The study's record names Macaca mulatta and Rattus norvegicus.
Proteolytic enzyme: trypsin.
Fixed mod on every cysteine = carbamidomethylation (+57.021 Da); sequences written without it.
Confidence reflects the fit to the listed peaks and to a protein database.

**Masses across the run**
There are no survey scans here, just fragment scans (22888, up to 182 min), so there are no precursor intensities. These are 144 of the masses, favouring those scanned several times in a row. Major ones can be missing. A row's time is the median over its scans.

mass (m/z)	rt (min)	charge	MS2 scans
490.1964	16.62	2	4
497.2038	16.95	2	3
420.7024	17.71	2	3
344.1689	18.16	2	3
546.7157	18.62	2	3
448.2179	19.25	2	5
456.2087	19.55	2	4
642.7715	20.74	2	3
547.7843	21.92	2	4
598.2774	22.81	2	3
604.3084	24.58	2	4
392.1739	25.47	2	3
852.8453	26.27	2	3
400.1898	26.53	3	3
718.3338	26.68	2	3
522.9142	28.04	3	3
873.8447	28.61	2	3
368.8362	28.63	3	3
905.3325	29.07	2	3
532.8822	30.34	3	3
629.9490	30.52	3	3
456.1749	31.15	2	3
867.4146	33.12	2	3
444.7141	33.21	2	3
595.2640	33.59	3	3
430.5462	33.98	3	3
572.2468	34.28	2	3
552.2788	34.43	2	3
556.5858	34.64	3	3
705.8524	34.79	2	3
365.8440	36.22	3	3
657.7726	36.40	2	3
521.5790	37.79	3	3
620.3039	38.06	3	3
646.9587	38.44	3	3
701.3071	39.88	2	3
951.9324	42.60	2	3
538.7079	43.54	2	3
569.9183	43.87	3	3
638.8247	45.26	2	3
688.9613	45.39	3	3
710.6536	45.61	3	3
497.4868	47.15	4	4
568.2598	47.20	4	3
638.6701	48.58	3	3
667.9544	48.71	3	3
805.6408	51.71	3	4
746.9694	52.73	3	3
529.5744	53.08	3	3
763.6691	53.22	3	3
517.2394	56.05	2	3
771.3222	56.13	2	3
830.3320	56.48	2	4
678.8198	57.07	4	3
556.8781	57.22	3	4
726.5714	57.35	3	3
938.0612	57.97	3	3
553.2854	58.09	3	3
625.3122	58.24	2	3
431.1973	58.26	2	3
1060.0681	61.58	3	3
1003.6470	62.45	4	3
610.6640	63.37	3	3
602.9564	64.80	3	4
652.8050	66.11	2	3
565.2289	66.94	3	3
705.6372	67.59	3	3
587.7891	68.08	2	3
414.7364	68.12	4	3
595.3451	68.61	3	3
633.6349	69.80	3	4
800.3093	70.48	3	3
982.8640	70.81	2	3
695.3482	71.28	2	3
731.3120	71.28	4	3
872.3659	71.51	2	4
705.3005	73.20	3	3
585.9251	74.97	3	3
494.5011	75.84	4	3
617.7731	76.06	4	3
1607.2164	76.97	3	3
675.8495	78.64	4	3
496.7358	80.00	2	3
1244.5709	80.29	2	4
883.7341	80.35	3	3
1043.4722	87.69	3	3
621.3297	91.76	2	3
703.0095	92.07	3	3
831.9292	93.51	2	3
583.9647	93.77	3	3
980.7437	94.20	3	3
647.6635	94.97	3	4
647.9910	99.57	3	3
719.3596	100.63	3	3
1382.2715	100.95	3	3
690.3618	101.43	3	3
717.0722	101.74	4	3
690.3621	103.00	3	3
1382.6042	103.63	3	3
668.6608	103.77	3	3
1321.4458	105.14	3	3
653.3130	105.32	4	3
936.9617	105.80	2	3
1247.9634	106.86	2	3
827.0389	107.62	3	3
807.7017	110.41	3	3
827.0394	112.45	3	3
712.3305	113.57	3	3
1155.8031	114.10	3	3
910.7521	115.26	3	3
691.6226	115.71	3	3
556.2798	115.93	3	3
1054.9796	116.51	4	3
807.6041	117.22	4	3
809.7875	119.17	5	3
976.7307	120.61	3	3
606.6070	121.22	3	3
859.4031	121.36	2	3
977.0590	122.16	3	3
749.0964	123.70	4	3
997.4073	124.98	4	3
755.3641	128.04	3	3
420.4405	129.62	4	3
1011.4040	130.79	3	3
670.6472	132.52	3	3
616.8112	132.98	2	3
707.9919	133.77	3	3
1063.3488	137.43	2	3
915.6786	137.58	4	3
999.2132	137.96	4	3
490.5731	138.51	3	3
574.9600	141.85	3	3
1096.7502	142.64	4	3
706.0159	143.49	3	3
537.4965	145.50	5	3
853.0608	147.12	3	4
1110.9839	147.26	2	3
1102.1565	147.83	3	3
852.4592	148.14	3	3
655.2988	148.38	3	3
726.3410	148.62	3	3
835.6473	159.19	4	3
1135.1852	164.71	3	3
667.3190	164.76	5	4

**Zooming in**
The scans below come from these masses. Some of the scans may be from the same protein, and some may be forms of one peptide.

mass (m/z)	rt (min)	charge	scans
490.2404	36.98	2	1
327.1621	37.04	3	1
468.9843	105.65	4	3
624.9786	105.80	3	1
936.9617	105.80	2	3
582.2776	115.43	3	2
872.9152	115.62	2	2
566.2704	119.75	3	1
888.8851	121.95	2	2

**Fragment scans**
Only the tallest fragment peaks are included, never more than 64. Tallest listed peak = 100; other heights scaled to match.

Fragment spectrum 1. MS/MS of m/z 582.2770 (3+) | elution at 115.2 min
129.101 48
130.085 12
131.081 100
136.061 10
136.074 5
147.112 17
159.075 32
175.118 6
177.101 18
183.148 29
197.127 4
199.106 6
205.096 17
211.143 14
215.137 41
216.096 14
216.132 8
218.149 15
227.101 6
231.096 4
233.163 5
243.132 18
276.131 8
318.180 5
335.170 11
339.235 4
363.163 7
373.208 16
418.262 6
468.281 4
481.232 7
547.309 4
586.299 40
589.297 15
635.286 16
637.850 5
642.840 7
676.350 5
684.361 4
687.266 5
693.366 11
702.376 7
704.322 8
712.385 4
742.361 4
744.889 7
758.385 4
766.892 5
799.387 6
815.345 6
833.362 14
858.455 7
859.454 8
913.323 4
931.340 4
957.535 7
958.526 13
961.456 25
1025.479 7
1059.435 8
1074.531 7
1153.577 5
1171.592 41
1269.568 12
Identified fragments:
ion	m/z
y1 +K	147.11
y3 +PE	373.21
y5 +FS(ph)	687.27
y7 +ED	931.34
y8 +K	1059.44
y10 +PI	1269.57
y10++	635.29
b2 +SA	159.08
b3 +G	216.10
b4 +F	363.16
y1-H2O	129.10
y1-NH3	130.09
y5-H3PO4	589.30
y6-H3PO4	704.32
y7-H3PO4	833.36
y7-H2O	913.32
y8-H3PO4	961.46
y8-H3PO4++	481.23
y9-H3PO4	1074.53
y10-H3PO4	1171.59
y10-H3PO4++	586.30
y11-H3PO4++	642.84
y13-H3PO4++	744.89
a2	131.08
a4	335.17
internal GF-CO	177.10
internal IP-CO	183.15
internal PE-CO	199.11
internal GF	205.10
internal IP	211.14
internal PE	227.10
internal AGF	276.13
internal GFI	318.18
internal PIK	339.24
internal PIKE	468.28
Sequences that fit:
  SAGFIPIKEDFS(ph)PEK [firm]

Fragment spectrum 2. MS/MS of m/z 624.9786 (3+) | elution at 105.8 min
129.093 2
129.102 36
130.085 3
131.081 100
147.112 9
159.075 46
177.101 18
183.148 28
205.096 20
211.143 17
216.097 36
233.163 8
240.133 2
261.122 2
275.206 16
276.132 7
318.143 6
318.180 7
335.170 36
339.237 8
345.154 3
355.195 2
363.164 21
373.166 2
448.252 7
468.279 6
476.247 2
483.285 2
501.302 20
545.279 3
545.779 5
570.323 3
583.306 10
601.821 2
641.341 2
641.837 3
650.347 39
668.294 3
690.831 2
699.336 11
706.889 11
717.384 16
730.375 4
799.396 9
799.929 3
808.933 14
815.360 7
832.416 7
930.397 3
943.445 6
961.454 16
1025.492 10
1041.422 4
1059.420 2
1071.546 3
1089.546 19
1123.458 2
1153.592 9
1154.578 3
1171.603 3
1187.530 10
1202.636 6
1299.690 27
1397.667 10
Compared with scan 1, the neutral mass is about 128.10 Da heavier. The peaks in common include scan 1's b2, b3, b4 and y1. Moved by the same mass, divided by the ion's charge: scan 1's y3 to 501.30 (y4 here), y5 to 815.36 (y6 here), y8 to 1187.53 (y9 here), y10 to 1397.67 (y11 here), y10++ to 699.34 (y11++ here).
Identified fragments:
ion	m/z
y1 +K	147.11
y2 +K	275.21
y4 +PE	501.30
y5 +S(ph)	668.29
y6 +F	815.36
y7 +D	930.40
y8 +E	1059.42
y9 +K	1187.53
y11 +PI	1397.67
y11++	699.34
b2 +SA	159.08
b3 +G	216.10
b4 +F	363.16
b5 +I	476.25
y1-H2O	129.10
y1-NH3	130.09
y4-H2O	483.29
y5-H3PO4	570.32
y6-H3PO4	717.38
y7-H3PO4	832.42
y8-H3PO4	961.45
y8-H2O	1041.42
y9-H3PO4	1089.55
y9-H3PO4++	545.28
y10-H3PO4	1202.64
y10-H3PO4++	601.82
y11-H3PO4	1299.69
y11-H3PO4++	650.35
y11-NH3++	690.83
y12-H3PO4++	706.89
y14-H3PO4++	808.93
b4-H2O	345.15
a2	131.08
a4	335.17
a5	448.25
internal GF-CO	177.10
internal IP-CO	183.15
internal GF	205.10
internal IP	211.14
internal AGF	276.13
internal GFI	318.18
internal PIK	339.24
internal PEK	355.20
internal KED	373.17
internal PIKE	468.28
internal PIKED	583.31
internal PIKEDF	730.38
Sequences that fit:
  SAGFIPIKEDFS(ph)PEKK [firm]

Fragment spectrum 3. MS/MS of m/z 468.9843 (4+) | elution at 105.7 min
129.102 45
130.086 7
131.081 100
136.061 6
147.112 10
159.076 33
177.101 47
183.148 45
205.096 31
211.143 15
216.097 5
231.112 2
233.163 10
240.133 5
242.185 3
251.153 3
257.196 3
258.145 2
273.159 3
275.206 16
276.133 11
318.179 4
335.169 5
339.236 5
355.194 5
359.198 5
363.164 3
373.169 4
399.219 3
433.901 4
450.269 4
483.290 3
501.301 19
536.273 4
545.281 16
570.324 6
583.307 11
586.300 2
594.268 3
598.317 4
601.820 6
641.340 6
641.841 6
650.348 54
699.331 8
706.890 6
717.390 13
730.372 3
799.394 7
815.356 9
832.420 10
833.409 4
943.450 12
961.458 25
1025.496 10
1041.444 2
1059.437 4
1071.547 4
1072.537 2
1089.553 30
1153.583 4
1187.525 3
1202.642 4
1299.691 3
Same neutral mass as scan 2, in a different charge state and at about the same time. The peaks in common include that scan's b3, b4, y1, y2, y4, y8, y9 and y11++.
Identified fragments:
ion	m/z
y1 +K	147.11
y2 +K	275.21
y4 +PE	501.30
y4++	251.15
y8	1059.44
y9 +K	1187.53
y9++	594.27
y11++ +PI	699.33
b2 +SA	159.08
b3 +G	216.10
b4 +F	363.16
y1-H2O	129.10
y1-NH3	130.09
y2-H2O	257.20
y4-H2O	483.29
y5-H3PO4	570.32
y6-H3PO4	717.39
y6-H3PO4++	359.20
y7-H3PO4	832.42
y8-H3PO4	961.46
y9-H3PO4	1089.55
y9-H3PO4++	545.28
y10-H3PO4	1202.64
y10-H3PO4++	601.82
y11-H3PO4	1299.69
y11-H3PO4++	650.35
y12-H3PO4++	706.89
a2	131.08
a4	335.17
internal GF-CO	177.10
internal IP-CO	183.15
internal GF	205.10
internal IP	211.14
internal KE-H2O	240.13
internal IK	242.19
internal KE	258.15
internal AGF	276.13
internal GFI	318.18
internal PIK	339.24
internal PEK	355.19
internal KED	373.17
internal PIKED	583.31
internal PIKEDF	730.37
Sequences that fit:
  SAGFIPIKEDFS(ph)PEKK [firm]

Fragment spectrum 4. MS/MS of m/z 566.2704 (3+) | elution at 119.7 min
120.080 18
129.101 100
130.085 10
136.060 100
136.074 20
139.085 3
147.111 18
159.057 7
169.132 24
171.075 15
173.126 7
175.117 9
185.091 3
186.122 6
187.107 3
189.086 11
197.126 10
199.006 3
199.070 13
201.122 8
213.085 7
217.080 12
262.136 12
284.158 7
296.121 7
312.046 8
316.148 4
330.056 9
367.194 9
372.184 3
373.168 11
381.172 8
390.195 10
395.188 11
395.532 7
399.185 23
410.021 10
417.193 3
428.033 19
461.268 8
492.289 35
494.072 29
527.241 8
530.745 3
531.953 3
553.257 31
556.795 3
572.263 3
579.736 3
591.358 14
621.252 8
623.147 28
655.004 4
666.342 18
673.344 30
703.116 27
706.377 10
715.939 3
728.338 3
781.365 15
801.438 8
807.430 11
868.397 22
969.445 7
Identified fragments:
ion	m/z
y1 +K	147.11
y2 +D	262.14
y3 +Q	390.20
y4 +Y	553.26
y5 +L	666.34
y6 +D	781.37
y7 +S	868.40
y8 +T	969.45
b2 +ES	217.08
b7	728.34
y1-H2O	129.10
y1-NH3	130.09
y3-H2O	372.18
y3-NH3	373.17
b2-H2O	199.07
b3-H2O	296.12
b4-H2O	395.19
a2	189.09
internal SPV	284.16
internal SDL	316.15
internal PVSD	399.19
internal SDLT	417.19
imm Y	136.07
Sequences that fit:
  ESPVSDLTSDLYQDK [firm]

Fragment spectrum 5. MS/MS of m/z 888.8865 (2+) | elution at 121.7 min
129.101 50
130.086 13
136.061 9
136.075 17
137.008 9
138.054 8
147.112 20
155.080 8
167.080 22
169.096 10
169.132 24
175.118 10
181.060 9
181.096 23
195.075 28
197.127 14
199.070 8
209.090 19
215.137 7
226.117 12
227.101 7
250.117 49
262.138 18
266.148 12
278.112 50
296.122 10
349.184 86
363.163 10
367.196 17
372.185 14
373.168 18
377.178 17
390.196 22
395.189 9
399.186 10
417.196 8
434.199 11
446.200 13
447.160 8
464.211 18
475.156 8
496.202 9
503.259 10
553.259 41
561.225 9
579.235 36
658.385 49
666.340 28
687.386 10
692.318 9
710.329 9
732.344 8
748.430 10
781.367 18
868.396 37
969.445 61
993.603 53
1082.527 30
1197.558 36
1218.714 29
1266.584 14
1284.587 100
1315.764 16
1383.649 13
Compared with scan 4, the neutral mass is about 79.97 Da heavier. Shared peaks include that scan's y1, y2, y3, y4, y5, y6, y7 and y8.
Identified fragments:
ion	m/z
y1 +K	147.11
y2 +D	262.14
y3 +Q	390.20
y4 +Y	553.26
y5 +L	666.34
y6 +D	781.37
y7 +S	868.40
y8 +T	969.45
y9 +L	1082.53
y10 +D	1197.56
y11 +S	1284.59
y12 +V	1383.65
y1-H2O	129.10
y1-NH3	130.09
y3-H2O	372.19
y3-NH3	373.17
y11-H2O	1266.58
y13-NH3++	732.34
b2-H3PO4	199.07
b3-H3PO4	296.12
b4-H3PO4	395.19
b4-H2O	475.16
b7-H3PO4	710.33
internal PV-CO	169.13
internal PV	197.13
internal LT	215.14
internal PVSD	399.19
internal SDLT	417.20
imm Y	136.08
Sequences that fit:
  ES(ph)PVSDLTSDLYQDK [firm]

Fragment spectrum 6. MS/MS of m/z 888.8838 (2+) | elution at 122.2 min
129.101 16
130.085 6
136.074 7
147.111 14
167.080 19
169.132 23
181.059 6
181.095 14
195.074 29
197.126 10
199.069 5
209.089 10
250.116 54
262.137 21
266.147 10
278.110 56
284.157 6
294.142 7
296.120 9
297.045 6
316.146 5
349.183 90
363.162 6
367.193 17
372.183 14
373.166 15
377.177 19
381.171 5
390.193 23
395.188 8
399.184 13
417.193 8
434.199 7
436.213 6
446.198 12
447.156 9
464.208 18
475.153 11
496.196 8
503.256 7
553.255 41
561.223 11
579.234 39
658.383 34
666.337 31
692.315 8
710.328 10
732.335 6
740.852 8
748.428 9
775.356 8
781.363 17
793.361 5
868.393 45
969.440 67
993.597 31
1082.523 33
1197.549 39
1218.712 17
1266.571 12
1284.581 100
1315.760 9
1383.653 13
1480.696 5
Same precursor as scan 5. Recurring here: scan 5's y5, y6, y7, y8, y9, y10, y11 and y12.
Identified fragments:
ion	m/z
y1 +K	147.11
y2 +D	262.14
y3 +Q	390.19
y4 +Y	553.26
y5 +L	666.34
y6 +D	781.36
y7 +S	868.39
y8 +T	969.44
y9 +L	1082.52
y10 +D	1197.55
y11 +S	1284.58
y12 +V	1383.65
y13 +P	1480.70
y13++	740.85
b2 +ES(ph)	297.05
y1-H2O	129.10
y1-NH3	130.09
y3-H2O	372.18
y3-NH3	373.17
y11-H2O	1266.57
y13-NH3++	732.34
y14-H3PO4++	775.36
b2-H3PO4	199.07
b3-H3PO4	296.12
b4-H3PO4	395.19
b4-H2O	475.15
b7-H3PO4	710.33
internal PV-CO	169.13
internal PV	197.13
internal PVS-H2O	266.15
internal PVS	284.16
internal SDL	316.15
internal PVSD	399.18
internal SDLT	417.19
imm Y	136.07
Sequences that fit:
  ES(ph)PVSDLTSDLYQDK [firm]

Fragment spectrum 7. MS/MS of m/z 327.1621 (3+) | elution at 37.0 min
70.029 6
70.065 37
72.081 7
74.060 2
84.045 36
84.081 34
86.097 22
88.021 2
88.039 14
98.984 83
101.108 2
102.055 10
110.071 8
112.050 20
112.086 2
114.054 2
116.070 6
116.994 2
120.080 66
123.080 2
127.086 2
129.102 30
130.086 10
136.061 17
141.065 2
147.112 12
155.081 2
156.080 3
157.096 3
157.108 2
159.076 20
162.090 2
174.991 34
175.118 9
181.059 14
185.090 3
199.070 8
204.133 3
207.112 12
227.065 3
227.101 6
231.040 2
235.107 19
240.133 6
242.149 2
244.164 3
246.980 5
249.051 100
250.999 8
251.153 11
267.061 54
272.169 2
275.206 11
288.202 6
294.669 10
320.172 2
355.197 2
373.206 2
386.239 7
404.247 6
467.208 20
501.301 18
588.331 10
Relative to scan 3, the neutral mass is about 893.44 Da lighter. Recurring here: scan 3's y1, y2, y4 and y4++.
Identified fragments:
ion	m/z
y1 +K	147.11
y1++	74.06
y2 +K	275.21
y3 +E	404.25
y4 +P	501.30
y4++	251.15
y5 +S	588.33
y5++	294.67
y1-H2O	129.10
y1-NH3	130.09
y3-H2O	386.24
y4-H2O++	242.15
b2-H2O	227.07
a1	102.06
internal PEK	355.20
imm P	70.07
imm E-H2O	84.05
imm K-NH3	84.08
imm D	88.04
imm K	101.11
imm F	120.08
Sequences that fit:
  EDFSPEKK [firm]

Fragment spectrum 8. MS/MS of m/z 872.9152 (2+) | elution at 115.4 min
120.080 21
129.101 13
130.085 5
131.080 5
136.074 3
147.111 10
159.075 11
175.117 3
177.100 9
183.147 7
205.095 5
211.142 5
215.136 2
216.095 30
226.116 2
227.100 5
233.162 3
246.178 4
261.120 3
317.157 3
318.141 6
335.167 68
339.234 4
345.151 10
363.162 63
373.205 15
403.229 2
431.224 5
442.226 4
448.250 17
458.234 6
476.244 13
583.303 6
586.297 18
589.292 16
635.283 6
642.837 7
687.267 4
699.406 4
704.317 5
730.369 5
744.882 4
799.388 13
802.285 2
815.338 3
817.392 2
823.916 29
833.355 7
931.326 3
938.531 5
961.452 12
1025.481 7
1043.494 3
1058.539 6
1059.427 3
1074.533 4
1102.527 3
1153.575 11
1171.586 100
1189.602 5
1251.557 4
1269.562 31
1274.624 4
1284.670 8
The same neutral mass as scan 1, at another charge and at about the same time. Shared peaks include that scan's b4, y1, y3, y5, y7, y8, y10 and y10++.
Identified fragments:
ion	m/z
y1 +K	147.11
y3 +PE	373.21
y5 +FS(ph)	687.27
y6 +D	802.29
y7 +E	931.33
y8 +K	1059.43
y10 +PI	1269.56
y10++	635.28
b2 +SA	159.08
b3 +G	216.10
b4 +F	363.16
b5 +I	476.24
b10	1058.54
y1-H2O	129.10
y1-NH3	130.09
y4-H3PO4	442.23
y5-H3PO4	589.29
y6-H3PO4	704.32
y7-H3PO4	833.36
y8-H3PO4	961.45
y9-H3PO4	1074.53
y10-H3PO4	1171.59
y10-H2O	1251.56
y10-H3PO4++	586.30
y11-H3PO4	1284.67
y11-H3PO4++	642.84
y13-H3PO4++	744.88
b4-H2O	345.15
b5-H2O	458.23
b12-H3PO4	1274.62
a2	131.08
a4	335.17
a5	448.25
precursor-H3PO4++	823.92
internal GF-CO	177.10
internal IP-CO	183.15
internal GF	205.10
internal IP	211.14
internal PE	227.10
internal PIK	339.23
internal PIKED	583.30
internal PIKEDF	730.37
imm F	120.08
Sequences that fit:
  SAGFIPIKEDFS(ph)PEK [firm]

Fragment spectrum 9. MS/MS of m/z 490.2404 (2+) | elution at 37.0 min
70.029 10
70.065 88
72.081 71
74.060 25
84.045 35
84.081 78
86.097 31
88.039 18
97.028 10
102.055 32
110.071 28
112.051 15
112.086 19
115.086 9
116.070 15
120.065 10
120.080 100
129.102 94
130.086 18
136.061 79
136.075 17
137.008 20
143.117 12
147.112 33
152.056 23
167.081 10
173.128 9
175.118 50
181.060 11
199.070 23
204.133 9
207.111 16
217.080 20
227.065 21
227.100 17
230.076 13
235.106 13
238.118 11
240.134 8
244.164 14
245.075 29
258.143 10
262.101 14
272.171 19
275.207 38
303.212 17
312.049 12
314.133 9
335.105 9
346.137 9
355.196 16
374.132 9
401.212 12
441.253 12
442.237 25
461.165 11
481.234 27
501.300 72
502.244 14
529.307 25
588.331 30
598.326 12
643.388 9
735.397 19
The same neutral mass as scan 7, in a different charge state and at about the same time. Recurring here: that scan's y1, y2, y4 and y5.
Identified fragments:
ion	m/z
y1 +K	147.11
y2 +K	275.21
y4 +PE	501.30
y5 +S	588.33
y6 +F	735.40
b2 +ED	245.08
y1-H2O	129.10
y1-NH3	130.09
b2-H2O	227.07
b3-H2O	374.13
b4-H2O	461.17
a1	102.06
a2	217.08
precursor-H2O++	481.23
internal SPE	314.13
internal PEK	355.20
imm P	70.07
imm E-H2O	84.05
imm K-NH3	84.08
imm D	88.04
imm F	120.08
Sequences that fit:
  EDFSPEKK [firm]

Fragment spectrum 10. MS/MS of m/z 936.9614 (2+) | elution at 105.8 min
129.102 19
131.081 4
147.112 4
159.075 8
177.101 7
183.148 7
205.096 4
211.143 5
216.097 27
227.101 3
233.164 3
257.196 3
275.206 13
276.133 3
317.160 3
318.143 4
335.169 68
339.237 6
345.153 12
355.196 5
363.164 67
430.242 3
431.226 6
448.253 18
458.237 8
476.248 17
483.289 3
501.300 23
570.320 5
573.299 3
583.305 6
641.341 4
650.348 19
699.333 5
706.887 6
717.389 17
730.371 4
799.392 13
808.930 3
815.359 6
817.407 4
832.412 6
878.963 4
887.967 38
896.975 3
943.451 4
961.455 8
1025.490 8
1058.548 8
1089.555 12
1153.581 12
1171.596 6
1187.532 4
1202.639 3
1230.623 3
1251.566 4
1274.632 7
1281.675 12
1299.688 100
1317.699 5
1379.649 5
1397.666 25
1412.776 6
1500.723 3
The same neutral mass as scan 3, at another charge and at about the same time. Shared peaks include scan 3's b2, b3, b4, y1, y2, y4, y9 and y11++.
Identified fragments:
ion	m/z
y1 +K	147.11
y2 +K	275.21
y4 +PE	501.30
y6 +FS(ph)	815.36
y9 +KED	1187.53
y11 +PI	1397.67
y11++	699.33
b2 +SA	159.08
b3 +G	216.10
b4 +F	363.16
b5 +I	476.25
b6 +P	573.30
b10	1058.55
y1-H2O	129.10
y2-H2O	257.20
y4-H2O	483.29
y5-H3PO4	570.32
y6-H3PO4	717.39
y7-H3PO4	832.41
y8-H3PO4	961.46
y9-H3PO4	1089.56
y10-H3PO4	1202.64
y11-H3PO4	1299.69
y11-H2O	1379.65
y11-H3PO4++	650.35
y12-H3PO4	1412.78
y12-H3PO4++	706.89
y14-H3PO4++	808.93
b4-H2O	345.15
b5-H2O	458.24
b12-H3PO4	1274.63
b14-H3PO4	1500.72
a2	131.08
a4	335.17
a5	448.25
precursor-H3PO4++	887.97
internal GF-CO	177.10
internal IP-CO	183.15
internal GF	205.10
internal IP	211.14
internal PE	227.10
internal AGF	276.13
internal PIK	339.24
internal PEK	355.20
internal PIKED	583.31
internal PIKEDF	730.37
Sequences that fit:
  SAGFIPIKEDFS(ph)PEKK [firm]

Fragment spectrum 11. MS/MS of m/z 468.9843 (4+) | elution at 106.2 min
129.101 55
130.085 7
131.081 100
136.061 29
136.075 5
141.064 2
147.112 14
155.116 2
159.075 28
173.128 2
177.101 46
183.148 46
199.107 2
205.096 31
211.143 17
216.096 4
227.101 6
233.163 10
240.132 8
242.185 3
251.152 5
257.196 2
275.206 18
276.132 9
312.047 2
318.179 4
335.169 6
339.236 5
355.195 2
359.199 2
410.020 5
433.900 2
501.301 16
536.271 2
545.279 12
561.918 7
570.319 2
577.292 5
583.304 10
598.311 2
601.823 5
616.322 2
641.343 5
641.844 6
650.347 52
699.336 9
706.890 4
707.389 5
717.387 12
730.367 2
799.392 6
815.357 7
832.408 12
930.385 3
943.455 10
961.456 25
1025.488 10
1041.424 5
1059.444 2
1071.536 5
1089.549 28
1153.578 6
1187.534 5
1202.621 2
The same precursor as scan 3. The peaks in common include scan 3's b3, y1, y2, y4, y4++, y8, y9 and y11++.
Identified fragments:
ion	m/z
y1 +K	147.11
y2 +K	275.21
y4 +PE	501.30
y4++	251.15
y6 +FS(ph)	815.36
y7 +D	930.39
y8 +E	1059.44
y9 +K	1187.53
y11++ +PI	699.34
b2 +SA	159.08
b3 +G	216.10
y1-H2O	129.10
y1-NH3	130.09
y2-H2O	257.20
y5-H3PO4	570.32
y6-H3PO4	717.39
y6-H3PO4++	359.20
y7-H3PO4	832.41
y8-H3PO4	961.46
y8-H2O	1041.42
y9-H3PO4	1089.55
y9-H3PO4++	545.28
y10-H3PO4	1202.62
y10-H3PO4++	601.82
y11-H3PO4++	650.35
y12-H3PO4++	706.89
b2-H2O	141.06
a2	131.08
internal GF-CO	177.10
internal IP-CO	183.15
internal PE-CO	199.11
internal GF	205.10
internal IP	211.14
internal PE	227.10
internal IK	242.19
internal AGF	276.13
internal GFI	318.18
internal PIK	339.24
internal PEK	355.20
internal PIKED	583.30
internal PIKEDF	730.37
y12-H3PO4++ iso1	707.39
Sequences that fit:
  SAGFIPIKEDFS(ph)PEKK [firm]

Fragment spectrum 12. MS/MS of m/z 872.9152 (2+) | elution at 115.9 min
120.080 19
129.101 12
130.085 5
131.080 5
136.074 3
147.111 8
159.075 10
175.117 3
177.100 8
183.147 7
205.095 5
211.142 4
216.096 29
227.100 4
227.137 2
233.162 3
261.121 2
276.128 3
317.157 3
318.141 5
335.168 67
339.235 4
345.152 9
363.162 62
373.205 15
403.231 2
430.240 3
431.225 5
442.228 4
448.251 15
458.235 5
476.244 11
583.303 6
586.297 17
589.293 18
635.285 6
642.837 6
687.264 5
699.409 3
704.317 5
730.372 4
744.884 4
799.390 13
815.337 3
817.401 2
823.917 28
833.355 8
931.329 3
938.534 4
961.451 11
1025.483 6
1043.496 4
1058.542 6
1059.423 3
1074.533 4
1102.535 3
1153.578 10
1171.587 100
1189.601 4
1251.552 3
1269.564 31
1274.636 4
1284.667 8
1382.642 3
Same precursor as scan 8. Recurring here: that scan's b10, y1, y3, y5, y7, y8, y10 and y10++.
Identified fragments:
ion	m/z
y1 +K	147.11
y3 +PE	373.21
y5 +FS(ph)	687.26
y7 +ED	931.33
y8 +K	1059.42
y10 +PI	1269.56
y10++	635.29
y11 +I	1382.64
b2 +SA	159.08
b3 +G	216.10
b4 +F	363.16
b5 +I	476.24
b10	1058.54
y1-H2O	129.10
y1-NH3	130.09
y4-H3PO4	442.23
y5-H3PO4	589.29
y6-H3PO4	704.32
y7-H3PO4	833.36
y8-H3PO4	961.45
y9-H3PO4	1074.53
y10-H3PO4	1171.59
y10-H2O	1251.55
y10-H3PO4++	586.30
y11-H3PO4	1284.67
y11-H3PO4++	642.84
y13-H3PO4++	744.88
b4-H2O	345.15
b5-H2O	458.24
b12-H3PO4	1274.64
a2	131.08
a4	335.17
a5	448.25
precursor-H3PO4++	823.92
internal GF-CO	177.10
internal IP-CO	183.15
internal GF	205.10
internal IP	211.14
internal PE	227.10
internal PIK	339.24
internal PIKED	583.30
internal PIKEDF	730.37
imm F	120.08
Sequences that fit:
  SAGFIPIKEDFS(ph)PEK [firm]

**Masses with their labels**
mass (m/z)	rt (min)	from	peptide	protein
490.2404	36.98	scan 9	EDFSPEKK	Map1b
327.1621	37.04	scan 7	EDFSPEKK	Map1b
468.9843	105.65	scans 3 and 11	SAGFIPIKEDFS(ph)PEKK	Map1b
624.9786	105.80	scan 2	SAGFIPIKEDFS(ph)PEKK	Map1b
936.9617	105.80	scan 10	SAGFIPIKEDFS(ph)PEKK	Map1b
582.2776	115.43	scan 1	SAGFIPIKEDFS(ph)PEK	Map1b
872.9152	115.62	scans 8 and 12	SAGFIPIKEDFS(ph)PEK	Map1b
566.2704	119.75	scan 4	ESPVSDLTSDLYQDK	Map1b
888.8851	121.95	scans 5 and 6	ES(ph)PVSDLTSDLYQDK	Map1b

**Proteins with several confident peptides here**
- Scans 1, 2, 3, 4, 5, 6, 7, 8, 9, 10, 11 and 12: 4 peptides of Microtubule-associated protein 1B (Map1b, P15205, Rattus norvegicus). These scans cover residues 1435-1449 and 1454-1469 of its 2461 residues.